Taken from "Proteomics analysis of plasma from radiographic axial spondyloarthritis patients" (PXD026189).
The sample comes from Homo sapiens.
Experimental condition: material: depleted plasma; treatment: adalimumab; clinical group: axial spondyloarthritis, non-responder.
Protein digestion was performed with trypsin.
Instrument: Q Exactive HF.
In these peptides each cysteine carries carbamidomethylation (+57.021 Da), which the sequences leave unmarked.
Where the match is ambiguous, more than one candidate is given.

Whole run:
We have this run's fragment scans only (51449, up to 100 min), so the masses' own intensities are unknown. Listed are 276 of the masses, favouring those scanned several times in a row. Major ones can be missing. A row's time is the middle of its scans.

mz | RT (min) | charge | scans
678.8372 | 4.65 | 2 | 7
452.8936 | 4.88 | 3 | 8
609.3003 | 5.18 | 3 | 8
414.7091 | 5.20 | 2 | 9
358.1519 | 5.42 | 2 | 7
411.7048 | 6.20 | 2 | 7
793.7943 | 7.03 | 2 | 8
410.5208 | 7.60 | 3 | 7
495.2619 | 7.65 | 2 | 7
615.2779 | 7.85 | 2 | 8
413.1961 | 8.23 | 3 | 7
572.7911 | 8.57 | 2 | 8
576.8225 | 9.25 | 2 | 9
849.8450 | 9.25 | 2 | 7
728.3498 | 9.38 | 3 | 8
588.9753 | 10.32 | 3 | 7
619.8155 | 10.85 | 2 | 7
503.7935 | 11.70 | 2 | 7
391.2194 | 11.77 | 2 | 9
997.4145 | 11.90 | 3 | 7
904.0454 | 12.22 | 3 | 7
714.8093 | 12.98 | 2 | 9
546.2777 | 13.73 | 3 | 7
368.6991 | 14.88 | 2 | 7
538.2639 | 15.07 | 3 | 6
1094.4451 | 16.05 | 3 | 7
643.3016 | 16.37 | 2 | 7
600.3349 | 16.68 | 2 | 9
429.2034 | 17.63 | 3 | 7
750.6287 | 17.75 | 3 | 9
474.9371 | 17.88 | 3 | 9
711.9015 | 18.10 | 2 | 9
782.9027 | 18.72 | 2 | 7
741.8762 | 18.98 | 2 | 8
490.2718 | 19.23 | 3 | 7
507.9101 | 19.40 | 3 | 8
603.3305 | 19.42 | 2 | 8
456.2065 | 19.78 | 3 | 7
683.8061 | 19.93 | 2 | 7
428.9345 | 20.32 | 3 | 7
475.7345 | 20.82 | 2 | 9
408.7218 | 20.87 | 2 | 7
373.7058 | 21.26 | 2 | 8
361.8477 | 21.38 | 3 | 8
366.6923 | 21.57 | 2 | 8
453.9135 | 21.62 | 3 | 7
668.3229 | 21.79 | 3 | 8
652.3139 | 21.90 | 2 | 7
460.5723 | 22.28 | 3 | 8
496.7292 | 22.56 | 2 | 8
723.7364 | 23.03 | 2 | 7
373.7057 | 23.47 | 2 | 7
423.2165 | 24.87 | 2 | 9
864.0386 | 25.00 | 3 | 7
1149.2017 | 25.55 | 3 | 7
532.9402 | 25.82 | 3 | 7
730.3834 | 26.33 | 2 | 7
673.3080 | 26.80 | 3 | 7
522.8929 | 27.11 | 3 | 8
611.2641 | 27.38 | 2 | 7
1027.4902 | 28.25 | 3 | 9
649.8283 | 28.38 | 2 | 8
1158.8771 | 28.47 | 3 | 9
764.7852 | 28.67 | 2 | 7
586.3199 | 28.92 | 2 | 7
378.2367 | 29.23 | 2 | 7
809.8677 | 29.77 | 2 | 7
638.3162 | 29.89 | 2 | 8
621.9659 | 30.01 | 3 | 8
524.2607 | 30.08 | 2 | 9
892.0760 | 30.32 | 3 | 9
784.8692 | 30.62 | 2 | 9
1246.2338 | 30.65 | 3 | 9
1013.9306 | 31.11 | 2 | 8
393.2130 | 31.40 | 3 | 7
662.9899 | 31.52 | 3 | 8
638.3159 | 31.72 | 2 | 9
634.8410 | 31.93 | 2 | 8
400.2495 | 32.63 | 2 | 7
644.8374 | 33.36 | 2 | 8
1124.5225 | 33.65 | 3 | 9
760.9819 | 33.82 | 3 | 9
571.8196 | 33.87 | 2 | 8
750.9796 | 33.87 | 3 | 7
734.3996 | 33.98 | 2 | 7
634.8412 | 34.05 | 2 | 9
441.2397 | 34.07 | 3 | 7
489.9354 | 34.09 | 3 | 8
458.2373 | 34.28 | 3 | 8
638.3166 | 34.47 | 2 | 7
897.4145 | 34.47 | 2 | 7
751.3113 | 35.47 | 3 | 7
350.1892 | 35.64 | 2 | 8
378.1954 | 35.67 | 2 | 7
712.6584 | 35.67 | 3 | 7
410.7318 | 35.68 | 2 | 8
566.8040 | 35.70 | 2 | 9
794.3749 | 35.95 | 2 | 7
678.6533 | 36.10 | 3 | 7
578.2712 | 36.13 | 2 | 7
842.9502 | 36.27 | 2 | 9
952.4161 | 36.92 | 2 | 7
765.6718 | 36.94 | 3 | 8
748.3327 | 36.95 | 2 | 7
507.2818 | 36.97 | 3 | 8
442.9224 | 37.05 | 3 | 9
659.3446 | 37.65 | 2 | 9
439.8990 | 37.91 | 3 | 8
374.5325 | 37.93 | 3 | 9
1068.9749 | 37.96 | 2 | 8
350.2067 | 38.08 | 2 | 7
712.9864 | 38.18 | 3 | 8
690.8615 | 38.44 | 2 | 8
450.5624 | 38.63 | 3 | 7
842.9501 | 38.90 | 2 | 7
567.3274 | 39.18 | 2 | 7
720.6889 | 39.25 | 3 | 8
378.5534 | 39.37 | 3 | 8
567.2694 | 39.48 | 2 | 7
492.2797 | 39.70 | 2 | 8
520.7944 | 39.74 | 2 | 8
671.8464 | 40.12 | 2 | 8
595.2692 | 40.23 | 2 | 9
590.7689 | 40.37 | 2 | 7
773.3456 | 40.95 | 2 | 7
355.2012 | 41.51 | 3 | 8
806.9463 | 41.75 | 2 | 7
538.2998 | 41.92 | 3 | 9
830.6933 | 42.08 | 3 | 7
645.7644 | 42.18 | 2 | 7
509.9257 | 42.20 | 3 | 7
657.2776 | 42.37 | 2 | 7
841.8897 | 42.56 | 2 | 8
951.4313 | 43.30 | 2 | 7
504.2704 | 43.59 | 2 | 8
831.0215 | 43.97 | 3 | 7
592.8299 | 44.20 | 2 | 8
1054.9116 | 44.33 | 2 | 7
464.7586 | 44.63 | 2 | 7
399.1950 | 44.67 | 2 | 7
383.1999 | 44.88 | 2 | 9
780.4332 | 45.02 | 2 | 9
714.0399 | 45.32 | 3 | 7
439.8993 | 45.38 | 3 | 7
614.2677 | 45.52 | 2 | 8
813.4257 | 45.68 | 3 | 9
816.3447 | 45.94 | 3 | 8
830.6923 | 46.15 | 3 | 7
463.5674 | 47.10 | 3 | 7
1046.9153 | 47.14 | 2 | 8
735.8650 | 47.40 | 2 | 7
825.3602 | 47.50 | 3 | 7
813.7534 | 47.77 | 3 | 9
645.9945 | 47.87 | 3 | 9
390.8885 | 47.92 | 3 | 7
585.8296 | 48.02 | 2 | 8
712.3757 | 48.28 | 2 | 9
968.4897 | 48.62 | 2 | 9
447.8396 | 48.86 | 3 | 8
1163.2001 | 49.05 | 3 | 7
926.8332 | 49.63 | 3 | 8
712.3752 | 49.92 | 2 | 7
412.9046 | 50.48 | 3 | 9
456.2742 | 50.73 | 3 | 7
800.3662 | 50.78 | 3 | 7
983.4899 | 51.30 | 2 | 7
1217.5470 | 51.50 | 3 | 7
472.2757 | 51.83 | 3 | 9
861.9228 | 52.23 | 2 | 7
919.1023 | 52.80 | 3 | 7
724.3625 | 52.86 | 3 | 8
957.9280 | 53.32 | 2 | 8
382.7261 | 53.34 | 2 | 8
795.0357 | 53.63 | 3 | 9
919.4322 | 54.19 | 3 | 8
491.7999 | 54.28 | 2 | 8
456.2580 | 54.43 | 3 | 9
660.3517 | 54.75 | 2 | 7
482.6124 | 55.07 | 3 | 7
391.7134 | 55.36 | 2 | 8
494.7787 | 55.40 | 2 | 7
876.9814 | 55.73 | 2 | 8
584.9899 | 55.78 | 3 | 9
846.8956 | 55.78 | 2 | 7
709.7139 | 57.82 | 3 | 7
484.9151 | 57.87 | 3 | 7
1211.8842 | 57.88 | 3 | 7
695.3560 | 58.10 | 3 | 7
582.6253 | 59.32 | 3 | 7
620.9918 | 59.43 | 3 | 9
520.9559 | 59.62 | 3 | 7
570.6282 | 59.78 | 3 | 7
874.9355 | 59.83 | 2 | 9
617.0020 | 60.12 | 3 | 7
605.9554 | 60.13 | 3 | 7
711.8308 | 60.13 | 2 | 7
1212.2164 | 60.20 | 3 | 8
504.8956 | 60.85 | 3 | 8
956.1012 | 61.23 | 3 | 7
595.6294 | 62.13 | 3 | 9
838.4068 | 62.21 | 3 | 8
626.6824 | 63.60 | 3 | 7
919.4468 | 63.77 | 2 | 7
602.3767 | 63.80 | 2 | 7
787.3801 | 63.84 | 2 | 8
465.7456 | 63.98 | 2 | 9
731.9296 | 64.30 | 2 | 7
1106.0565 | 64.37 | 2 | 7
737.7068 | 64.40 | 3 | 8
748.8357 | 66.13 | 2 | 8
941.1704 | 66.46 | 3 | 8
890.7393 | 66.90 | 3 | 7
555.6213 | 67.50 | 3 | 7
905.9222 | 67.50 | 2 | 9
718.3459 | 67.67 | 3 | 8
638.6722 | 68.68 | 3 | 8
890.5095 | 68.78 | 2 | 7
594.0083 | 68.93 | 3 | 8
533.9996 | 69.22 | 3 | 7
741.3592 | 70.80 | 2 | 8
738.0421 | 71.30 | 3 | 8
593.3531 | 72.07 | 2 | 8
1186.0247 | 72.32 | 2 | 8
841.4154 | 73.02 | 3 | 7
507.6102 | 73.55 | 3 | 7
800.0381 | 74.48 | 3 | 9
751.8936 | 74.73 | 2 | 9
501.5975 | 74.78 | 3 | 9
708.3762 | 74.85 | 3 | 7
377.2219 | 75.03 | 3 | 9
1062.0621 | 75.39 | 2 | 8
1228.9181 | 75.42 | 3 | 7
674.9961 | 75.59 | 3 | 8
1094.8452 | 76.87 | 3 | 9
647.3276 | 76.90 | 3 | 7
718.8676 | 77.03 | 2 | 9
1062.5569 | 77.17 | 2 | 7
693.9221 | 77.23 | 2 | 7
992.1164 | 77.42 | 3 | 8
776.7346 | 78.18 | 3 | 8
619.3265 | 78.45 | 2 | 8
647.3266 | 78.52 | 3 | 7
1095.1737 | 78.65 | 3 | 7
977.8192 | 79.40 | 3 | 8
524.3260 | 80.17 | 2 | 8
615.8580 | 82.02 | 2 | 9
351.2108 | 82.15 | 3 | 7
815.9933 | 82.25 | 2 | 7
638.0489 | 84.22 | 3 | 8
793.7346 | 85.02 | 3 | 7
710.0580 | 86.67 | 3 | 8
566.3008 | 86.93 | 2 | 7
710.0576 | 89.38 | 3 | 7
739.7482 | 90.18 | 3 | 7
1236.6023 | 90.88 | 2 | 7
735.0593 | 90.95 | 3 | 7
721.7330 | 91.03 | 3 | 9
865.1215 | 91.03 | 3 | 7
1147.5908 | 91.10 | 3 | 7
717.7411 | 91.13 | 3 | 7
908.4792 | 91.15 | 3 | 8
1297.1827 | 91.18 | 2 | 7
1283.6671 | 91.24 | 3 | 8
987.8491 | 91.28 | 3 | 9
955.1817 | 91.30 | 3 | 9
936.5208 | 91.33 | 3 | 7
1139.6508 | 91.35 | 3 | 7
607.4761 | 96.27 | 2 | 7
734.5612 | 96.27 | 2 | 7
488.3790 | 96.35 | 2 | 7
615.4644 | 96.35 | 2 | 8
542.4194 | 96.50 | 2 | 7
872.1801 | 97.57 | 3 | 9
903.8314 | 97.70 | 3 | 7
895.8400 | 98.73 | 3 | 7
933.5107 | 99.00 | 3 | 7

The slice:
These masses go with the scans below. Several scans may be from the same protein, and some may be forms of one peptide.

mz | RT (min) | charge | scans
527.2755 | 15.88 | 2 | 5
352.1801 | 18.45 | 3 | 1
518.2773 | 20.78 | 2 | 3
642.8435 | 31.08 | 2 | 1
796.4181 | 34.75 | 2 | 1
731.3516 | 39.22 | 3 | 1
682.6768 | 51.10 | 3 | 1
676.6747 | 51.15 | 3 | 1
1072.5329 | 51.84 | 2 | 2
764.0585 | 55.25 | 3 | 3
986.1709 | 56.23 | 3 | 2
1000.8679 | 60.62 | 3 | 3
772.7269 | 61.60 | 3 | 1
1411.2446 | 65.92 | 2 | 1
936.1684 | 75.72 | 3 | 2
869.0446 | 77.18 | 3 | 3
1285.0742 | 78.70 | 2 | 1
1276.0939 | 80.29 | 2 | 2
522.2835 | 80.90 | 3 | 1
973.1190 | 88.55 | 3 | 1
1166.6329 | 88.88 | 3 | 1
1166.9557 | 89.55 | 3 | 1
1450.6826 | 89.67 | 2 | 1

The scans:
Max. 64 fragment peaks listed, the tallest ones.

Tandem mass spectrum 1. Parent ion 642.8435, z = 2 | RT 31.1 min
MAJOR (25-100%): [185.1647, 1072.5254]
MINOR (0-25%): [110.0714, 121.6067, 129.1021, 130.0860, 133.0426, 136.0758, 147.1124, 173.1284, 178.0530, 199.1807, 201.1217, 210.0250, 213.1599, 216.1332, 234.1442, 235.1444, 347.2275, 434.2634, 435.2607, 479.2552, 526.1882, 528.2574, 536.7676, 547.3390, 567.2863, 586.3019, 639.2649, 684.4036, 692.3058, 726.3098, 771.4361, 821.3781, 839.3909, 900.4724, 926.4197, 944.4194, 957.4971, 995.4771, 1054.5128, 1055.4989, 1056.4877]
What each peak is: 147.1124 y1 +K, 234.1442 y2 +S, 347.2275 y3 +L, 434.2634 y4 +S, 547.3390 y5 +I, 684.4036 y6 +H, 771.4361 y7 +S, 900.4724 y8 +Q[Deamidated], 957.4971 y9 +G, 479.2552 y9^2, 1072.5254 y10 +N[Deamidated], 536.7676 y10^2, 586.3019 y11^2 +V, 213.1599 b2 +LV, 129.1021 y1-H2O, 130.0860 y1-NH3, 216.1332 y2-H2O, 1054.5128 y10-H2O, 1055.4989 y10-NH3, 528.2574 y10-NH3^2, 185.1647 a2, 173.1284 internal IS-CO, 201.1217 internal IS, 110.0714 imm H
Best candidate: LVN[Deamidated]GQ[Deamidated]SHISLSK (confidence 99%)

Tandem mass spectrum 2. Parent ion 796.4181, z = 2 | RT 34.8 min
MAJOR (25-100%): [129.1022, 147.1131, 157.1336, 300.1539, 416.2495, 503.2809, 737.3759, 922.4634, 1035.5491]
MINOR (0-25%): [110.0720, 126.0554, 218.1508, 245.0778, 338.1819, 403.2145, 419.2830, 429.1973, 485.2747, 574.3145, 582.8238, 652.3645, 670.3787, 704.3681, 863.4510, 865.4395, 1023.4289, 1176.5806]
What each peak is: 147.1131 y1 +K, 218.1508 y2 +A, 416.2495 y4 +PT, 503.2809 y5 +S, 574.3145 y6 +A, 737.3759 y7 +Y, 865.4395 y8 +Q, 922.4634 y9 +G, 1035.5491 y10 +L, 704.3681 y13^2 +N[Deamidated]EK, 300.1539 b3 +AIN[Deamidated], 429.1973 b4 +E, 670.3787 b6 +KL, 1176.5806 b11, 129.1022 y1-H2O, 485.2747 y5-H2O, 652.3645 b6-H2O, 157.1336 a2, 245.0778 internal N[Deamidated]E
Best candidate: AIN[Deamidated]EKLGQYASPTAK (confidence 98%)

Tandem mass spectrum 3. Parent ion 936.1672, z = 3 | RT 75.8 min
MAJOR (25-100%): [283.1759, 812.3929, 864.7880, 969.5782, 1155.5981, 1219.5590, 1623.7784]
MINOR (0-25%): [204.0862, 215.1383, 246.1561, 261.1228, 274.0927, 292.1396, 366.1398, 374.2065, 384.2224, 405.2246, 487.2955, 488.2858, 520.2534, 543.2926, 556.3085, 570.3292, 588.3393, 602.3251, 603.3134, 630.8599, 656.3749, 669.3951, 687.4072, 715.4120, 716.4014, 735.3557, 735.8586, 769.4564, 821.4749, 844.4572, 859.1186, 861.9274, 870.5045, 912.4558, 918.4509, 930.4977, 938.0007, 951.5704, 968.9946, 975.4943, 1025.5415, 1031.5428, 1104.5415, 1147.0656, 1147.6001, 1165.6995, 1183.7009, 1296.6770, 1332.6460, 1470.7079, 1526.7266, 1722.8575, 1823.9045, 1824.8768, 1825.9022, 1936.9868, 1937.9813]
What each peak is: 246.1561 y2 +AR, 487.2955 y4 +IQ, 602.3251 y5 +D, 715.4120 y6 +L, 844.4572 y7 +Q[Deamidated], 975.4943 y8 +M, 1104.5415 y9 +E, 1219.5590 y10 +D, 1332.6460 y11 +L, 735.3557 y12^2 +H, 1526.7266 y13 +G, 1623.7784 y14 +P, 812.3929 y14^2, 1722.8575 y15 +V, 861.9274 y15^2, 1823.9045 y16 +T, 912.4558 y16^2, 1936.9868 y17 +L, 968.9946 y17^2, 1025.5415 y18^2 +I, 1155.5981 y20^2 +PY, 1296.6770 y23^2 +PGK, 864.7880 y23^3, 215.1383 b2 +IT, 870.5045 b8, 1183.7009 b11 +LTV, 669.3951 b13^2 +PG, 1147.0656 y20-NH3^2, 1165.6995 b11-H2O, 930.4977 p-NH3^3, 261.1228 internal PY, 283.1759 internal PGK, 292.1396 internal PGH, 374.2065 internal PYI, 384.2224 internal TPGK, 405.2246 internal PGHL, 520.2534 internal PGHLD, 543.2926 internal PGKPY, 588.3393 internal PYILT, 656.3749 internal PGKPYI, 687.4072 internal PYILTV, 735.8586 y12^2 M+1, 1937.9813 y17 M+1
Best candidate: ITPGKPYILTVPGHLDEMQ[Deamidated]LDIQAR (confidence 95%)

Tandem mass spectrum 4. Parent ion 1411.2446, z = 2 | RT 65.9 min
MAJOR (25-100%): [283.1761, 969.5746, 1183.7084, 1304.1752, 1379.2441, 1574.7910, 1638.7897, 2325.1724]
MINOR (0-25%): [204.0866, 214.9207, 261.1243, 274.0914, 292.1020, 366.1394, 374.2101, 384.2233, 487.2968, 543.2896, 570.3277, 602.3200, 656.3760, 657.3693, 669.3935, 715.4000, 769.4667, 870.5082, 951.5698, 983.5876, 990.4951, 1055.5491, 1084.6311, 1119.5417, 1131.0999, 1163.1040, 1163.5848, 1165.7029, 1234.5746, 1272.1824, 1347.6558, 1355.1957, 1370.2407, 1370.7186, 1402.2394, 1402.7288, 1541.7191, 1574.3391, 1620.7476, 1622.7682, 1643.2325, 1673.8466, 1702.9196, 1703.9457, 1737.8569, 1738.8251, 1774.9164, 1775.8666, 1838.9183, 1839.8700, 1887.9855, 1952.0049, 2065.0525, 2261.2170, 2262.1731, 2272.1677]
Compared with scan 3, this peptide measures about 14.99 Da heavier. The peaks in common include scan 3's b8, b11, b13^2, y4, y5 and y6. Moved by the same mass: that scan's y8 to 990.4951, y9 to 1119.5417, y10 to 1234.5746, y11 to 1347.6558, y13 to 1541.7191.
What each peak is: 374.2101 y3 +QAR, 487.2968 y4 +I, 602.3200 y5 +D, 715.4000 y6 +L, 990.4951 y8 +M[Oxidation]Q, 1119.5417 y9 +E, 1234.5746 y10 +D, 1347.6558 y11 +L, 1541.7191 y13 +GH, 1638.7897 y14 +P, 1737.8569 y15 +V, 1838.9183 y16 +T, 1952.0049 y17 +L, 2065.0525 y18 +I, 2325.1724 y20 +PY, 1163.1040 y20^2, 1304.1752 y23^2 +PGK, 870.5082 b8, 983.5876 b9 +L, 1084.6311 b10 +T, 1183.7084 b11 +V, 669.3935 b13^2 +PG, 1702.9196 b16 +HLD, 1055.5491 y9-CH4SO, 1574.7910 y14-CH4SO, 1620.7476 y14-H2O, 1673.8466 y15-CH4SO, 1887.9855 y17-CH4SO, 1131.0999 y20-CH4SO^2, 1272.1824 y23-CH4SO^2, 1165.7029 b11-H2O, 1379.2441 p-CH4SO^2, 1402.2394 p-H2O^2, 1402.7288 p-NH3^2, 261.1243 internal PY, 283.1761 internal PGK, 384.2233 internal TPGK, 543.2896 internal PGKPY, 656.3760 internal PGKPYI
Best candidate: ITPGKPYILTVPGHLDEM[Oxidation]QLDIQAR (confidence 99%)

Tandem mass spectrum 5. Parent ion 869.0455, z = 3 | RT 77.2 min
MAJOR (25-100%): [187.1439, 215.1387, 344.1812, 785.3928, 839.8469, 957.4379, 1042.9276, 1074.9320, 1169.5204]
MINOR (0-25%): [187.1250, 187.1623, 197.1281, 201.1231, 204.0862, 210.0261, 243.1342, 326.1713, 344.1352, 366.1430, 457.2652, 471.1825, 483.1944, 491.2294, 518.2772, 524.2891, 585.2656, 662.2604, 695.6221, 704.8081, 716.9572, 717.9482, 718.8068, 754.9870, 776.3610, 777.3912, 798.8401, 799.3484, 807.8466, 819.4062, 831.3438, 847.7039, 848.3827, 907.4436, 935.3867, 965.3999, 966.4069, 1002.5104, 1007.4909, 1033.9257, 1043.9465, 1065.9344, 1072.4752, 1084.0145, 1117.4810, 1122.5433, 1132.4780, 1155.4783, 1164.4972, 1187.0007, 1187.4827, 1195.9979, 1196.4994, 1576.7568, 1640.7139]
What each peak is: 524.2891 y4, 785.3928 y6 +FN, 957.4379 y8 +GD, 1072.4752 y9 +D, 1169.5204 y10 +P, 585.2656 y10^2, 1074.9320 y19^2, 1195.9979 y21^2 +EI, 215.1387 b2 +TL, 344.1812 b3 +E, 457.2652 b4 +I, 1042.9276 y19-CH4SO^2, 1065.9344 y19-H2O^2, 1187.0007 y21-H2O^2, 1187.4827 y21-NH3^2, 197.1281 b2-H2O, 326.1713 b3-H2O, 187.1439 a2, 243.1342 internal LE, 1196.4994 y21^2 M+1
Best candidate: TLEIPGNSDPNM[Oxidation]IPDGDFNSYVR plus a calcium ion in place of two protons (+37.947 Da), site not determined (confidence 40%)

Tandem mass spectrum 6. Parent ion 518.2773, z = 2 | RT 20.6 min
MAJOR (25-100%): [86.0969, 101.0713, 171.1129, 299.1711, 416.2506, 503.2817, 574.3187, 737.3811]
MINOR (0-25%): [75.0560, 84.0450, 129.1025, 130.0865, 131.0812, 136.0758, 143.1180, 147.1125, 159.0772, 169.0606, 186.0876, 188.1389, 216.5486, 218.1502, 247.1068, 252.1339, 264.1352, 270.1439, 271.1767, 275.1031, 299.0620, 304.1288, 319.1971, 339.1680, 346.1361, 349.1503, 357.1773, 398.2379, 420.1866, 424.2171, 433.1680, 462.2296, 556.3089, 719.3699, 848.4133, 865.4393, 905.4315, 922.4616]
Against scan 2, the neutral mass is about 556.28 Da lighter. The peaks in common include that scan's y1, y2, y4, y5, y6, y7, y8 and y9.
What each peak is: 147.1125 y1 +K, 218.1502 y2 +A, 319.1971 y3 +T, 416.2506 y4 +P, 503.2817 y5 +S, 574.3187 y6 +A, 737.3811 y7 +Y, 865.4393 y8 +Q, 922.4616 y9 +G, 171.1129 b2 +LG, 299.1711 b3 +Q, 462.2296 b4 +Y, 129.1025 y1-H2O, 130.0865 y1-NH3, 398.2379 y4-H2O, 556.3089 y6-H2O, 719.3699 y7-H2O, 848.4133 y8-NH3, 424.2171 y8-H2O^2, 905.4315 y9-NH3, 143.1180 a2, 271.1767 a3, 131.0812 internal AS-CO, 159.0772 internal AS, 186.0876 internal GQ, 252.1339 internal PTA-H2O, 270.1439 internal PTA, 349.1503 internal GQY, 357.1773 internal ASPT, 420.1866 internal GQYA, 84.0450 imm Q-NH3, 86.0969 imm L/I, 101.0713 imm Q, 136.0758 imm Y
Best candidate: LGQYASPTAK (confidence 99%)

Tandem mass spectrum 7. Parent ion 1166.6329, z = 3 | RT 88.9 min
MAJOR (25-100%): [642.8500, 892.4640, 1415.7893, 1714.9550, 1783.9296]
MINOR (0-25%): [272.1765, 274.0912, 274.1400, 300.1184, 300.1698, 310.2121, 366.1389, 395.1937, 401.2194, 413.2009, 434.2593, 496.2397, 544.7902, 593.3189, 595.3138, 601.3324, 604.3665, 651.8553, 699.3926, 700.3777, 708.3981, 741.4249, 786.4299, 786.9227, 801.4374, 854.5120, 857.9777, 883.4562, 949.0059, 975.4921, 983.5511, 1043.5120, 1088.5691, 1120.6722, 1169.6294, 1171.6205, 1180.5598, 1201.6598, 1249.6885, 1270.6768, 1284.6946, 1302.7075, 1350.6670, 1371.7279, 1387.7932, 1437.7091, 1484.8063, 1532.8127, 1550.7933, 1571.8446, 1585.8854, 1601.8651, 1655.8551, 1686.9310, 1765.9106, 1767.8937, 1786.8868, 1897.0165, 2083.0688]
What each peak is: 434.2593 y4, 604.3665 y6 +GL, 741.4249 y7 +H, 854.5120 y8 +I, 983.5511 y9 +E, 1169.6294 y10 +W, 1270.6768 y11 +T, 1371.7279 y12 +T, 1484.8063 y13 +L, 1571.8446 y14 +S, 786.4299 y14^2, 1783.9296 y16 +PD, 892.4640 y16^2, 1897.0165 y17 +L, 949.0059 y17^2, 2083.0688 y18 +W, 975.4921 b8, 1088.5691 b9 +I, 544.7902 b9^2, 1201.6598 b10 +L, 601.3324 b10^2, 1302.7075 b11 +T, 651.8553 b11^2, 1415.7893 b12 +L, 708.3981 b12^2, 1601.8651 b13 +W, 801.4374 b13^2, 1714.9550 b14 +L, 857.9777 b14^2, 1532.8127 b26^2, 1765.9106 y16-H2O, 883.4562 y16-H2O^2, 1284.6946 b11-H2O, 642.8500 b11-H2O^2, 699.3926 b12-H2O^2, 1387.7932 a12, 272.1765 internal LW-CO, 300.1184 internal PDS, 300.1698 internal LW, 401.2194 internal TLW, 413.2009 internal LPDS
Best candidate: VETVDRFQILTLWLPDSLTTWEIHGLSLSK (confidence 99%)

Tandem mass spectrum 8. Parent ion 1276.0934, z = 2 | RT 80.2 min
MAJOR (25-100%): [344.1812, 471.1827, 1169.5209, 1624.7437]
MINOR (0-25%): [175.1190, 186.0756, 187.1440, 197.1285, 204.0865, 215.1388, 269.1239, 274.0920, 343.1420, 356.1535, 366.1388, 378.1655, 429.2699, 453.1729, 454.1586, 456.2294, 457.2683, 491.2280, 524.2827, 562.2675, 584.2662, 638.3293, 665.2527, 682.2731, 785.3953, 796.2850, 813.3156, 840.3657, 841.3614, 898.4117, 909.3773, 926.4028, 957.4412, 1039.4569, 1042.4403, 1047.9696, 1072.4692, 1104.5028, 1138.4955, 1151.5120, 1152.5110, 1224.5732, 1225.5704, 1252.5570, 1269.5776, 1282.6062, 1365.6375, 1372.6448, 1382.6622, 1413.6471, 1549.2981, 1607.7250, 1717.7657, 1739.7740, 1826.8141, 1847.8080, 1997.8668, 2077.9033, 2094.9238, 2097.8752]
What each peak is: 175.1190 y1 +R, 524.2827 y4 +SYV, 638.3293 y5 +N, 785.3953 y6 +F, 957.4412 y8 +GD, 1072.4692 y9 +D, 1169.5209 y10 +P, 1282.6062 y11 +I, 1413.6471 y12 +M, 1624.7437 y14 +PN, 1739.7740 y15 +D, 1826.8141 y16 +S, 1997.8668 y18 +GN, 2094.9238 y19 +P, 1047.9696 y19^2, 1104.5028 y20^2 +I, 1225.5704 y22^2 +LE, 215.1388 b2 +TL, 344.1812 b3 +E, 457.2683 b4 +I, 1269.5776 b12, 1382.6622 b13 +I, 1151.5120 y10-H2O, 1607.7250 y14-NH3, 2077.9033 y19-NH3, 1039.4569 y19-NH3^2, 197.1285 b2-H2O, 1252.5570 b12-NH3, 1365.6375 b13-NH3, 187.1440 a2, 429.2699 a4, 269.1239 internal PGN, 343.1420 internal PNM, 356.1535 internal PGNS, 456.2294 internal PNMI, 471.1827 internal PGNSD
Best candidate: TLEIPGNSDPNMIPDGDFNSYVR (confidence 99%)

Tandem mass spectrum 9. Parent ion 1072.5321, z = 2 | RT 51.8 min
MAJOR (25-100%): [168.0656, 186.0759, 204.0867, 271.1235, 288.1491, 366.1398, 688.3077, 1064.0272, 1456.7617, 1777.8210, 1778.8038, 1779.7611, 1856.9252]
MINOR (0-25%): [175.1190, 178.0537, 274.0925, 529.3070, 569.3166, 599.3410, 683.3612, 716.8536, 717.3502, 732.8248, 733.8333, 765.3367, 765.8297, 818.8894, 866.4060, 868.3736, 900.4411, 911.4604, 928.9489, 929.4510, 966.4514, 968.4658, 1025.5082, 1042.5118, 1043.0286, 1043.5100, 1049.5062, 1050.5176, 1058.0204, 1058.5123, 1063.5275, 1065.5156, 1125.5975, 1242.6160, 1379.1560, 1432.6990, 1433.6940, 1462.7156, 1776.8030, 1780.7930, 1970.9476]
What each peak is: 175.1190 y1 +R, 569.3166 y5, 683.3612 y6 +N, 911.4604 y8 +VE, 1042.5118 y9 +M, 1242.6160 y11 +TV, 1456.7617 y13 +TI, 1856.9252 y17, 288.1491 b2 +MR, 688.3077 b6, 928.9489 b17^2, 271.1235 b2-NH3, 1063.5275 p-H2O^2, 1064.0272 p-NH3^2, 1043.5100 y9 M+1
Best candidate: MRPSTDTITVMVENSHGLR (confidence 99%)

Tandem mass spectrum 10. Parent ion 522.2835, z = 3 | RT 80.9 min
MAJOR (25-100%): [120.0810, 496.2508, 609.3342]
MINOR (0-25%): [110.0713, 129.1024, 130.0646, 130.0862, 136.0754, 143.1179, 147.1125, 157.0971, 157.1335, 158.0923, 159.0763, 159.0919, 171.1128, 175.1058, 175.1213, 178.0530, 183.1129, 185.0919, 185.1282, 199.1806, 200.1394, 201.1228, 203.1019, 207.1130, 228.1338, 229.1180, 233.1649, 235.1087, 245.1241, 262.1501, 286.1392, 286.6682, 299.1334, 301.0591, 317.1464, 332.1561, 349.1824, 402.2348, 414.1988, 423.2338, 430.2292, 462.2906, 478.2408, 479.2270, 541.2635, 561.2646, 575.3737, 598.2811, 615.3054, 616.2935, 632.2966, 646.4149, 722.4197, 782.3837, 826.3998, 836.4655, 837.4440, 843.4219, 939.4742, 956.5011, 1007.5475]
What each peak is: 175.1213 y1 +R, 262.1501 y2 +S, 349.1824 y3 +S, 496.2508 y4 +F, 609.3342 y5 +L, 722.4197 y6 +L, 837.4440 y7 +N[Deamidated], 1007.5475 y9 +GI, 203.1019 b2 +TT, 317.1464 b3 +N, 430.2292 b4 +I, 615.3054 b6 +QG, 843.4219 b8 +IN[Deamidated], 956.5011 b9 +L, 158.0923 y1-NH3, 245.1241 y2-NH3, 332.1561 y3-NH3, 478.2408 y4-H2O, 479.2270 y4-NH3, 185.0919 b2-H2O, 299.1334 b3-H2O, 541.2635 b5-NH3, 598.2811 b6-NH3, 826.3998 b8-NH3, 939.4742 b9-NH3, 175.1058 a2, 402.2348 a4, 143.1179 internal GI-CO, 171.1128 internal GI, 200.1394 internal NI-CO, 201.1228 internal IN[Deamidated]-CO, 207.1130 internal FS-CO, 228.1338 internal NI, 229.1180 internal IN[Deamidated], 235.1087 internal FS, 286.1392 internal GIN[Deamidated], 414.1988 internal QGIN[Deamidated], 120.0810 imm F
Best candidate: TTNIQGIN[Deamidated]LLFSSR (confidence 65%); TTNIQ[Deamidated]GINLLFSSR (confidence 30%)

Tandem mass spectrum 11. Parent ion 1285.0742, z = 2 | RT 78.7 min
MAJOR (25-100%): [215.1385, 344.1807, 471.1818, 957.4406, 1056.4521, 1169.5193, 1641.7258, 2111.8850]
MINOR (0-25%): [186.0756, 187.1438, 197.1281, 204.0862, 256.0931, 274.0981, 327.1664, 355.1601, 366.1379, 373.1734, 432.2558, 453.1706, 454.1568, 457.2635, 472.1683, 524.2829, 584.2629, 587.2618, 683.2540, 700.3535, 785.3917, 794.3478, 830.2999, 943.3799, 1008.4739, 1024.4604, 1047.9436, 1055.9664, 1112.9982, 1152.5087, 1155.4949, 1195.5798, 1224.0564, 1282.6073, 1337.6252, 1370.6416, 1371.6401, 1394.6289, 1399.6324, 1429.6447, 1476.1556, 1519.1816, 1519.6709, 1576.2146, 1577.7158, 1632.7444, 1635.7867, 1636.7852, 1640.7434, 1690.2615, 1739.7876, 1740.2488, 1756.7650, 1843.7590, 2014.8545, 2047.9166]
What each peak is: 524.2829 y4, 785.3917 y6 +FN, 957.4406 y8 +GD, 1169.5193 y10 +PD, 1282.6073 y11 +I, 1429.6447 y12 +M[Oxidation], 1641.7258 y14 +PN[Deamidated], 1756.7650 y15 +D, 1843.7590 y16 +S, 2014.8545 y18 +GN, 2111.8850 y19 +P, 1056.4521 y19^2, 1112.9982 y20^2 +I, 215.1385 b2 +TL, 344.1807 b3 +E, 457.2635 b4 +I, 1399.6324 b13, 1152.5087 y10-NH3, 1577.7158 y14-CH4SO, 1047.9436 y19-NH3^2, 197.1281 b2-H2O, 187.1438 a2, 1371.6401 a13, 471.1818 internal PGNSD
Best candidate: TLEIPGNSDPN[Deamidated]M[Oxidation]IPDGDFNSYVR via the M+1 peak (confidence 90%)

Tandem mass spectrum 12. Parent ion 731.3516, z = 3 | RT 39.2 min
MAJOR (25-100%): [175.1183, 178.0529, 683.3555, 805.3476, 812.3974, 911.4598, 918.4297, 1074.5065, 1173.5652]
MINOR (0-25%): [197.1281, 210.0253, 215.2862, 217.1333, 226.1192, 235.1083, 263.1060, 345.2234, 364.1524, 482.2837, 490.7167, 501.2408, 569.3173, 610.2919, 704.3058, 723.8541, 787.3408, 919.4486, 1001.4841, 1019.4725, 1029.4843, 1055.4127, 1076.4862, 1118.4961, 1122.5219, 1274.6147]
Compared with scan 9, the neutral mass is about 47.98 Da heavier. Recurring here: that scan's y1, y5, y6 and y8.
What each peak is: 175.1183 y1 +R, 345.2234 y3 +GL, 482.2837 y4 +H, 569.3173 y5 +S, 683.3555 y6 +N, 812.3974 y7 +E, 911.4598 y8 +V, 1074.5065 y9 +M[Dioxidation], 1173.5652 y10 +V, 1274.6147 y11 +T, 704.3058 b6, 805.3476 b7 +T, 918.4297 b8 +I, 1019.4725 b9 +T, 787.3408 b7-H2O, 1001.4841 b9-H2O, 501.2408 b9-H2O^2, 235.1083 internal VM[Dioxidation]-CO, 263.1060 internal VM[Dioxidation], 364.1524 internal TVM[Dioxidation]
Best candidate: M[Oxidation]RPSTDTITVM[Dioxidation]VENSHGLR (confidence 80%); MRP[Oxidation]STDTITVM[Dioxidation]VENSHGLR (confidence 5%)

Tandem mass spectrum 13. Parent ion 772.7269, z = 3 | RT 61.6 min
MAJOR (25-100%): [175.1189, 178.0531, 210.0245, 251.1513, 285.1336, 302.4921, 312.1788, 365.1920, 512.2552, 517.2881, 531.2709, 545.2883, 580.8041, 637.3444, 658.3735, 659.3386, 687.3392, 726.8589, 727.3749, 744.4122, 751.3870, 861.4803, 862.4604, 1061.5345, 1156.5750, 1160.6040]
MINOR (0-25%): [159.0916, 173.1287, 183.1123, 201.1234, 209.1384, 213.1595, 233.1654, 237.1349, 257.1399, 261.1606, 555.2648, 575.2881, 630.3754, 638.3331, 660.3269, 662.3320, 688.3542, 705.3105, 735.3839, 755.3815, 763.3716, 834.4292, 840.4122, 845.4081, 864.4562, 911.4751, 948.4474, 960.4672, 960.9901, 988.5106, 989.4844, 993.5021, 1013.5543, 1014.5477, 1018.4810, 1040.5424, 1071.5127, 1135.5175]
What each peak is: 175.1189 y1 +R, 312.1788 y2 +H, 637.3444 y5 +PLD, 751.3870 y6 +N, 864.4562 y7 +L, 993.5021 y8 +E, 1156.5750 y9 +Y, 948.4474 b8, 1061.5345 b9 +L, 531.2709 b9^2, 1160.6040 b10 +V, 580.8041 b10^2, 662.3320 b11^2 +Y, 726.8589 b12^2 +E, 840.4122 b14^2 +LN
Best candidate: [Delta:H(2)C(2)]-EGAIHREELVYELNPLDHR (confidence 40%)

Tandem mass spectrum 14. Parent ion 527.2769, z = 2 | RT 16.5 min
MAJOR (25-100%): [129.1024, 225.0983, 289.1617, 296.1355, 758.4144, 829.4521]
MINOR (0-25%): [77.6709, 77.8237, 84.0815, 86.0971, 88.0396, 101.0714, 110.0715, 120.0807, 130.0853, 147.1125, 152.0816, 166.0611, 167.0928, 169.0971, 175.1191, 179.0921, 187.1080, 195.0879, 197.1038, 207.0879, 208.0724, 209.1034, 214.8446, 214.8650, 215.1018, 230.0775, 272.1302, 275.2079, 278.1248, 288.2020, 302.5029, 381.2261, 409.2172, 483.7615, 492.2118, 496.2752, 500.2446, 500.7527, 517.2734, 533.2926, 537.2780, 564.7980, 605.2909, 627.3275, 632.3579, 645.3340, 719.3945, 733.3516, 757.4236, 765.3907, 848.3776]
What each peak is: 175.1191 y1 +R, 289.1617 y2 +N, 517.2734 y4 +LN[Deamidated], 645.3340 y5 +Q, 758.4144 y6 +L, 829.4521 y7 +A, 483.7615 y8^2 +H, 225.0983 b2 +SH, 296.1355 b3 +A, 409.2172 b4 +L, 537.2780 b5 +Q, 765.3907 b7 +LN[Deamidated], 500.2446 y4-NH3, 207.0879 b2-H2O, 278.1248 b3-H2O, 632.3579 b6-H2O, 197.1038 a2, 381.2261 a4, 209.1034 internal HA, 230.0775 internal N[Deamidated]N, 86.0971 imm L/I, 101.0714 imm Q, 110.0715 imm H
Best candidate: SHALQLN[Deamidated]NR (confidence 99%)

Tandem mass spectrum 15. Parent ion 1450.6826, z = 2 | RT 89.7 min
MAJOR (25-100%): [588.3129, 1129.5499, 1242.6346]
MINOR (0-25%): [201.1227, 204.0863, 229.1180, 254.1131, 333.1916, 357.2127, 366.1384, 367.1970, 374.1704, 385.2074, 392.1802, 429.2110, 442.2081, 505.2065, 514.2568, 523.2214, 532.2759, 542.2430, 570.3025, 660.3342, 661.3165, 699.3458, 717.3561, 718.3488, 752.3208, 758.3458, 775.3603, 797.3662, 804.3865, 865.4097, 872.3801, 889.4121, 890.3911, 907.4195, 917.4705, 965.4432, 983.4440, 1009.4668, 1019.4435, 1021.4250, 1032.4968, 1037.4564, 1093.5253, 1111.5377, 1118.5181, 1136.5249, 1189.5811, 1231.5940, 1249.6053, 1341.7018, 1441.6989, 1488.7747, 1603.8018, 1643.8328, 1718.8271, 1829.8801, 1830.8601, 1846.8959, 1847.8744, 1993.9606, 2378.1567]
What each peak is: 333.1916 y2 +WK, 588.3129 y5 +PGT, 717.3561 y6 +E, 804.3865 y7 +S, 917.4705 y8 +I, 1032.4968 y9 +D, 1129.5499 y10 +P, 1242.6346 y11 +I, 1341.7018 y12 +V, 1488.7747 y13 +F, 1603.8018 y14 +D, 1718.8271 y15 +D, 1846.8959 y16 +Q, 1993.9606 y17 +F, 2378.1567 y21, 1189.5811 y21^2, 229.1180 b2 +EV, 392.1802 b3 +Y, 523.2214 b4 +M, 907.4195 b8, 570.3025 y5-H2O, 699.3458 y6-H2O, 1111.5377 y10-H2O, 374.1704 b3-H2O, 505.2065 b4-H2O, 889.4121 b8-H2O, 201.1227 a2, 385.2074 internal PSSI, 442.2081 internal PGTW, 532.2759 internal PSSIF, 542.2430 internal PDISE, 660.3342 internal PSSIFQ
Best candidate: EVYMPSSIFQDDFVIPDISEPGTWK (confidence 99%)

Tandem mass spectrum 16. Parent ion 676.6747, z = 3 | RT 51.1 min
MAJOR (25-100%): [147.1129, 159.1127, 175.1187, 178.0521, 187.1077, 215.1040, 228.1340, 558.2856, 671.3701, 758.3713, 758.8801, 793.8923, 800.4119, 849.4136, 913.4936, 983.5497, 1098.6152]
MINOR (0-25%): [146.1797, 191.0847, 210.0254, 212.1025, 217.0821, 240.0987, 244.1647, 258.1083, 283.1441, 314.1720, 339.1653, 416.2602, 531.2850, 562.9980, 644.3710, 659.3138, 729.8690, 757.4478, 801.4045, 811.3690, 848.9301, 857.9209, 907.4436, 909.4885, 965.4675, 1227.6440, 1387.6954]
What each peak is: 147.1129 y1 +K, 558.2856 y6, 671.3701 y7 +L, 800.4119 y8 +E, 913.4936 y9 +L, 1098.6152 y11 +GK, 1227.6440 y12 +E, 1387.6954 y13 +C, 729.8690 y14^2 +A, 758.3713 y15^2 +G, 793.8923 y16^2 +A, 857.9209 y17^2 +Q, 907.4436 y18^2 +V, 215.1040 b2 +VD, 314.1720 b3 +V, 848.9301 y17-H2O^2, 849.4136 y17-NH3^2, 187.1077 a2, 228.1340 internal VQ, 758.8801 y15^2 M+1
Best candidate: VDVQAGACEGKLELSVD[Dehydrated]GAK (confidence 50%); VDVQAGACEGKLELS[Dehydrated]VDGAK (confidence 40%)

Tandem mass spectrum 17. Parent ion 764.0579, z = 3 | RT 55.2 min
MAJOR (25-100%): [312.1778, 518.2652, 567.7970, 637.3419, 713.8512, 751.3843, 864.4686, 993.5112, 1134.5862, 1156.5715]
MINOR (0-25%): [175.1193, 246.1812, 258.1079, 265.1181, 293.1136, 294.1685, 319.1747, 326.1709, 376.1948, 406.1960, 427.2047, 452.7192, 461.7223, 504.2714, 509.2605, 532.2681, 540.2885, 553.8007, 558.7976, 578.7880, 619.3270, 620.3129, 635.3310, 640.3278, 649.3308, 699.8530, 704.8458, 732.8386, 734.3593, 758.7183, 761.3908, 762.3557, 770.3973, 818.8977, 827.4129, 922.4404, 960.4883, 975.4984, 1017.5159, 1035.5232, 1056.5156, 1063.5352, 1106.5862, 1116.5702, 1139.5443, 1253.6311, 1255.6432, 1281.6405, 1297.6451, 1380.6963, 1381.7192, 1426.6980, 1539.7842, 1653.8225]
What each peak is: 175.1193 y1 +R, 312.1778 y2 +H, 427.2047 y3 +D, 540.2885 y4 +L, 637.3419 y5 +P, 319.1747 y5^2, 751.3843 y6 +N, 376.1948 y6^2, 864.4686 y7 +L, 993.5112 y8 +E, 1156.5715 y9 +Y, 578.7880 y9^2, 1255.6432 y10 +V, 960.4883 y15^2, 258.1079 b3 +EGA, 922.4404 b8, 461.7223 b8^2, 1035.5232 b9 +L, 518.2652 b9^2, 1134.5862 b10 +V, 567.7970 b10^2, 1297.6451 b11 +Y, 649.3308 b11^2, 1426.6980 b12 +E, 713.8512 b12^2, 1539.7842 b13 +L, 770.3973 b13^2, 1653.8225 b14 +N, 827.4129 b14^2, 294.1685 y2-H2O, 619.3270 y5-H2O, 620.3129 y5-NH3, 734.3593 y6-NH3, 975.4984 y8-H2O, 1139.5443 y9-NH3, 452.7192 b8-H2O^2, 1017.5159 b9-H2O, 509.2605 b9-H2O^2, 1116.5702 b10-H2O, 558.7976 b10-H2O^2, 640.3278 b11-H2O^2, 704.8458 b12-H2O^2, 761.3908 b13-H2O^2, 818.8977 b14-NH3^2, 265.1181 internal YE-CO, 293.1136 internal YE, 326.1709 internal PLD, 406.1960 internal YEL
Best candidate: EGAIHREELVYELNPLDHR (confidence 99%)

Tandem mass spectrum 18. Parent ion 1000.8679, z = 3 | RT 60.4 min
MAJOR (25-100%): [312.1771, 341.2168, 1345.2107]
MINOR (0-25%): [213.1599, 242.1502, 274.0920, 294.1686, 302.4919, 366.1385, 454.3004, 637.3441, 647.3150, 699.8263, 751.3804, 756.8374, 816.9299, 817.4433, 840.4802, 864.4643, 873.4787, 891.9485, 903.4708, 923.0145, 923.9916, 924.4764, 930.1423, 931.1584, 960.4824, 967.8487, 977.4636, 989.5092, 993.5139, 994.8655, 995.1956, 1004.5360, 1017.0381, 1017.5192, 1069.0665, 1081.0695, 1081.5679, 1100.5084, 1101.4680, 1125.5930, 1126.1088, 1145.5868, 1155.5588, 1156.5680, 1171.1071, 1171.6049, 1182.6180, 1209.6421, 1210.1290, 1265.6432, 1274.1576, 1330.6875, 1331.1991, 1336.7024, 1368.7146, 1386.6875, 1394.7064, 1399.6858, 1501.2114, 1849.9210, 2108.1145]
Against scan 17, the neutral mass is about 710.43 Da heavier. Recurring here: that scan's y2, y5, y6, y7, y8, y9 and y15^2. Shifted by that mass, divided by the ion's charge: scan 17's b8^2 to 816.9299 (b14^2 here), b9^2 to 873.4787 (b15^2 here), b10^2 to 923.0145 (b16^2 here), b11^2 to 1004.5360 (b17^2 here), b12^2 to 1069.0665 (b18^2 here).
What each peak is: 312.1771 y2 +HR, 637.3441 y5 +PLD, 751.3804 y6 +N, 864.4643 y7 +L, 993.5139 y8 +E, 1156.5680 y9 +Y, 1368.7146 y11 +LV, 891.9485 y14^2 +REE, 960.4824 y15^2 +H, 1017.0381 y16^2 +I, 1081.0695 y18^2 +GA, 1145.5868 y19^2 +E, 1209.6421 y20^2 +K, 1274.1576 y21^2 +E, 1330.6875 y22^2 +I, 1394.7064 y23^2 +Q, 930.1423 y23^3, 967.8487 y24^3 +L, 213.1599 b2 +VL, 341.2168 b3 +Q, 454.3004 b4 +I, 840.4802 b7 +EKE, 816.9299 b14^2, 873.4787 b15^2 +L, 923.0145 b16^2 +V, 1004.5360 b17^2 +Y, 1069.0665 b18^2 +E, 1125.5930 b19^2 +L, 1182.6180 b20^2 +N, 1345.2107 b23^2 +PLD, 294.1686 y2-H2O, 1265.6432 y21-NH3^2, 1336.7024 b23-NH3^2, 994.8655 p-H2O^3, 995.1956 p-NH3^3, 242.1502 internal LQ, 1081.5679 y18^2 M+1, 1331.1991 y22^2 M+1
Best candidate: VLQIEKEGAIHREELVYELNPLDHR (confidence 99%)

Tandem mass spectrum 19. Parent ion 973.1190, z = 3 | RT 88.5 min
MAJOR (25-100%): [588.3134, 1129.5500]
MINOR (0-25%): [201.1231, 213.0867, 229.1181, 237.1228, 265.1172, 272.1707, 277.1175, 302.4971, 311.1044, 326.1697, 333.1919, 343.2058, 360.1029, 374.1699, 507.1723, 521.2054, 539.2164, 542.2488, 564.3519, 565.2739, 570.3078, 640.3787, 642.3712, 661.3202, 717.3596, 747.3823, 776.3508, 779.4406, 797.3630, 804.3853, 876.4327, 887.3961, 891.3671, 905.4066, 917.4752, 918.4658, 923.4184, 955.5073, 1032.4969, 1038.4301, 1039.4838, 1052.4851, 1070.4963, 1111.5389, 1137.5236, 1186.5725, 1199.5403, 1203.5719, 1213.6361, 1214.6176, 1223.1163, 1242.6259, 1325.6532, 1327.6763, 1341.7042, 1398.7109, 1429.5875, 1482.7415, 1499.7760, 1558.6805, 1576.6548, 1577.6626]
Against scan 15, this peptide measures about 16.98 Da heavier. Shared peaks include that scan's y5, y6, y7, y8, y9, y10, y11 and y12.
What each peak is: 333.1919 y2 +WK, 588.3134 y5 +PGT, 717.3596 y6 +E, 804.3853 y7 +S, 917.4752 y8 +I, 1032.4969 y9 +D, 1129.5500 y10 +P, 565.2739 y10^2, 1242.6259 y11 +I, 1341.7042 y12 +V, 229.1181 b2 +EV, 539.2164 b4 +YM[Oxidation], 923.4184 b8, 1070.4963 b9 +F, 1199.5403 b10 +Q[Deamidated], 1429.5875 b12 +DD, 1576.6548 b13 +F, 570.3078 y5-H2O, 1111.5389 y10-H2O, 374.1699 b3-H2O, 521.2054 b4-H2O, 905.4066 b8-H2O, 1052.4851 b9-H2O, 201.1231 a2, 213.0867 internal PD, 277.1175 internal FQ[Deamidated], 311.1044 internal YM[Oxidation], 326.1697 internal IPD, 360.1029 internal Q[Deamidated]DD, 507.1723 internal FQ[Deamidated]DD, 542.2488 internal PDISE, 661.3202 internal PSSIFQ[Deamidated], 1577.6626 b13 M+1
Best candidate: EVYM[Oxidation]PSSIFQ[Deamidated]DDFVIPDISEPGTWK (confidence 95%)

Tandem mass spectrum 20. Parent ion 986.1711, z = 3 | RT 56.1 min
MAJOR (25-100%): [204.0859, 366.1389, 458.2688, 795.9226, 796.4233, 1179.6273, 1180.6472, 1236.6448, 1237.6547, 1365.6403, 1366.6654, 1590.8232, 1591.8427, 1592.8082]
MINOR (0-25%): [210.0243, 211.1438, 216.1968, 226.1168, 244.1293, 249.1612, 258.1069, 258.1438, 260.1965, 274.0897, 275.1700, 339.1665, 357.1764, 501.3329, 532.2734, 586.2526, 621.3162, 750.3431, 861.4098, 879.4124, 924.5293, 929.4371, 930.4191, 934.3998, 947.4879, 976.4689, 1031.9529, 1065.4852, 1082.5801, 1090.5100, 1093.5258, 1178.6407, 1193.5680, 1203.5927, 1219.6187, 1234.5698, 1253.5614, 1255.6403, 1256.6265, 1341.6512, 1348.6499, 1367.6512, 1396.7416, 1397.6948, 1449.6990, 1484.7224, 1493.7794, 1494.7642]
What each peak is: 275.1700 y2 +QK, 501.3329 y4 +LI, 1396.7416 y12, 1493.7794 y13 +P, 1590.8232 y14 +P, 795.9226 y14^2, 621.3162 b5, 879.4124 b7 +EQ[Deamidated], 1065.4852 b8 +W, 1253.5614 b10 +ST, 1366.6654 b11 +L, 1341.6512 b23^2, 258.1438 y2-NH3, 861.4098 b7-H2O, 1348.6499 b11-H2O, 249.1612 a2
Best candidate: YLDKTEQ[Deamidated]WSTLPPETKDHAVDLIQK (confidence 85%)

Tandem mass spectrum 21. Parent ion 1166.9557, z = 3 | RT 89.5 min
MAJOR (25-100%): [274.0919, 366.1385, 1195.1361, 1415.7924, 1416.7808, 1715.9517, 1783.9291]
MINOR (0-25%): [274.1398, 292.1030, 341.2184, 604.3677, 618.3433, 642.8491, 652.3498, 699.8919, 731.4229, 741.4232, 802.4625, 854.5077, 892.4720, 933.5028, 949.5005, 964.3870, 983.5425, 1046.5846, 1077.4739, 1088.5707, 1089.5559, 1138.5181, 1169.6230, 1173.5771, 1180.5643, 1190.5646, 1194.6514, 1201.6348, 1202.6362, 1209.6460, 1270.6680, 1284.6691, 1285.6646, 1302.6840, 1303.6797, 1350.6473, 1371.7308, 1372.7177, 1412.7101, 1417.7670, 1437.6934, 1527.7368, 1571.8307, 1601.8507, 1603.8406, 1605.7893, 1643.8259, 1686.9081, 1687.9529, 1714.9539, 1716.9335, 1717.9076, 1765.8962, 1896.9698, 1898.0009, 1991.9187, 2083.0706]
Relative to scan 7, the neutral mass is about 0.97 Da heavier. Recurring here: that scan's y9, y10, y11, y12, y14, y16, y16^2 and y18. Moved by the same mass, divided by the ion's charge: that scan's b9 to 1089.5559, b10 to 1202.6362, b11 to 1303.6797, b11^2 to 652.3498, b12 to 1416.7808.
What each peak is: 604.3677 y6, 741.4232 y7 +H, 854.5077 y8 +I, 983.5425 y9 +E, 1169.6230 y10 +W, 1270.6680 y11 +T, 1371.7308 y12 +T, 1571.8307 y14 +SL, 1783.9291 y16 +PD, 892.4720 y16^2, 1896.9698 y17 +L, 2083.0706 y18 +W, 1089.5559 b9, 1202.6362 b10 +L, 1303.6797 b11 +T, 652.3498 b11^2, 1416.7808 b12 +L, 1715.9517 b14 +WL, 1765.8962 y16-H2O, 1285.6646 b11-H2O, 699.8919 b12-H2O^2
Best candidate: VETVDRFQ[Deamidated]ILTLWLPDSLTTWEIHGLSLSK (confidence 65%); VETVDRFQILTLWLPDSLTTWEIHGLSLSK via the M+1 peak (confidence 15%)

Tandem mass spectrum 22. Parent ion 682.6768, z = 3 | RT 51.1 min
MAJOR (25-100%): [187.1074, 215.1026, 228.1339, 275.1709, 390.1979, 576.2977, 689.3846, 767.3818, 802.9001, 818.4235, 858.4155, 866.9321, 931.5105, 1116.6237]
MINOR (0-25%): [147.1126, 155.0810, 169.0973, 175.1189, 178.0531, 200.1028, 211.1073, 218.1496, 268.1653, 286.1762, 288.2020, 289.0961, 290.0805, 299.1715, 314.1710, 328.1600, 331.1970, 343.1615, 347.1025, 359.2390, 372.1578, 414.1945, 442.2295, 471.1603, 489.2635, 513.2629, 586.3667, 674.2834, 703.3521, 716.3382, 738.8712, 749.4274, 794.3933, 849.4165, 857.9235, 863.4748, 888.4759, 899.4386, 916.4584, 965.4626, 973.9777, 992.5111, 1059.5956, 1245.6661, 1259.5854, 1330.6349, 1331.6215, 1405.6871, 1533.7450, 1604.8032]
What each peak is: 147.1126 y1 +K, 218.1496 y2 +A, 275.1709 y3 +G, 390.1979 y4 +D, 489.2635 y5 +V, 576.2977 y6 +S, 689.3846 y7 +L, 818.4235 y8 +E, 931.5105 y9 +L, 1059.5956 y10 +K, 1116.6237 y11 +G, 1245.6661 y12 +E, 1405.6871 y13 +C, 703.3521 y13^2, 738.8712 y14^2 +A, 1533.7450 y15 +G, 767.3818 y15^2, 1604.8032 y16 +A, 802.9001 y16^2, 866.9321 y17^2 +Q, 916.4584 y18^2 +V, 973.9777 y19^2 +D, 215.1026 b2 +VD, 314.1710 b3 +V, 442.2295 b4 +Q, 513.2629 b5 +A, 794.3933 y16-NH3^2, 857.9235 y17-H2O^2, 858.4155 y17-NH3^2, 965.4626 y19-NH3^2, 187.1074 a2, 286.1762 a3, 200.1028 internal QA, 228.1339 internal VQ, 289.0961 internal GAC, 290.0805 internal CE, 299.1715 internal VQA, 328.1600 internal QAGA, 343.1615 internal DVQ, 347.1025 internal CEG, 414.1945 internal DVQA
Best candidate: VDVQAGACEGKLELSVDGAK (confidence 99%)

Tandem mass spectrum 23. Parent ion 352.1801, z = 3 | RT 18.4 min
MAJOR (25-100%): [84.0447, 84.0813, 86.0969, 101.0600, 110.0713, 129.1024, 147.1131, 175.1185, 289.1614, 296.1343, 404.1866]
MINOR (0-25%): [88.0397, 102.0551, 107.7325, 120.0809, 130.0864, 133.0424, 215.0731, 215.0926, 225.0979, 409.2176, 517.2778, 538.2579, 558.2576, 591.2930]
Against scan 14, this peptide measures about 0.98 Da heavier. Recurring here: that scan's b2, b3, b4, y1 and y2. Shifted by that mass: that scan's b5 to 538.2579.
What each peak is: 175.1185 y1 +R, 289.1614 y2 +N, 404.1866 y3 +N[Deamidated], 225.0979 b2 +SH, 296.1343 b3 +A, 409.2176 b4 +L, 538.2579 b5 +Q[Deamidated], 86.0969 imm L/I, 110.0713 imm H
Best candidate: SHALQ[Deamidated]LN[Deamidated]NR (confidence 95%)

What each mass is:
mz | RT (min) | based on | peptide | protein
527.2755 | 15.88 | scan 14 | SHALQLN[Deamidated]NR | C4A (or a close relative)
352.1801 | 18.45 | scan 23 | SHALQ[Deamidated]LN[Deamidated]NR | C4A (or a close relative)
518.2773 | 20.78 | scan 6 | LGQYASPTAK | C4A (or a close relative)
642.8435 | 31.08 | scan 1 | LVN[Deamidated]GQ[Deamidated]SHISLSK | C4A (or a close relative)
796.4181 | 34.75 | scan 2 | AIN[Deamidated]EKLGQYASPTAK | C4A (or a close relative)
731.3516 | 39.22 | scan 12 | M[Oxidation]RPSTDTITVM[Dioxidation]VENSHGLR (site uncertain) | C4A (or a close relative)
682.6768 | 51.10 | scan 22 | VDVQAGACEGKLELSVDGAK | C4A (or a close relative)
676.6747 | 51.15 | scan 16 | VDVQAGACEGKLELSVD[Dehydrated]GAK (site uncertain) | C4A (or a close relative)
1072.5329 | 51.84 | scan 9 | MRPSTDTITVMVENSHGLR | C4A (or a close relative)
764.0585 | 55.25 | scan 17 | EGAIHREELVYELNPLDHR | C4A (or a close relative)
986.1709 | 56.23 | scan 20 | YLDKTEQ[Deamidated]WSTLPPETKDHAVDLIQK | C4A (or a close relative)
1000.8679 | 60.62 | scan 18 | VLQIEKEGAIHREELVYELNPLDHR | C4A (or a close relative)
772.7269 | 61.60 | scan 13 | [Delta:H(2)C(2)]-EGAIHREELVYELNPLDHR (only a guess) | C4A (or a close relative), if the peptide is right
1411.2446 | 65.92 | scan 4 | ITPGKPYILTVPGHLDEM[Oxidation]QLDIQAR | C4A (or a close relative)
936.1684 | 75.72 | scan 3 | ITPGKPYILTVPGHLDEMQ[Deamidated]LDIQAR | C4A (or a close relative)
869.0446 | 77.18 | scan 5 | TLEIPGNSDPNM[Oxidation]IPDGDFNSYVR with a calcium ion in place of two protons (+37.947 Da) (unlocalised) (only a guess) | C4A (or a close relative), if the peptide is right
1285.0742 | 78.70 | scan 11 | TLEIPGNSDPN[Deamidated]M[Oxidation]IPDGDFNSYVR via the M+1 peak | C4A (or a close relative)
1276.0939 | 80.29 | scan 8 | TLEIPGNSDPNMIPDGDFNSYVR | C4A (or a close relative)
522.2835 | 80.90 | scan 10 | TTNIQGIN[Deamidated]LLFSSR (site uncertain) | C4A (or a close relative)
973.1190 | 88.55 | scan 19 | EVYM[Oxidation]PSSIFQ[Deamidated]DDFVIPDISEPGTWK | C4A (or a close relative)
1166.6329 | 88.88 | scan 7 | VETVDRFQILTLWLPDSLTTWEIHGLSLSK | C4A (or a close relative)
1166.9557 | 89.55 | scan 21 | VETVDRFQ[Deamidated]ILTLWLPDSLTTWEIHGLSLSK (uncertain) | C4A (or a close relative), if the peptide is right
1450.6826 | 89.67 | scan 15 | EVYMPSSIFQDDFVIPDISEPGTWK | C4A (or a close relative)

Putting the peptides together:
- Scans 1, 2, 3, 4, 6, 7, 8, 9, 10, 11, 12, 14, 15, 16, 17, 18, 19, 20, 22 and 23: 14 peptides of Complement C4-A (C4A, P0C0L4). These scans cover residues 124-137, 167-185, 190-214, 245-269, 305-316, 560-579, 686-700, 786-815, 930-954, 957-979, 1027-1051 and 1341-1349 of its 1744 residues. Each could also come from a close relative. Scans 5, 13 and 21 may belong here too.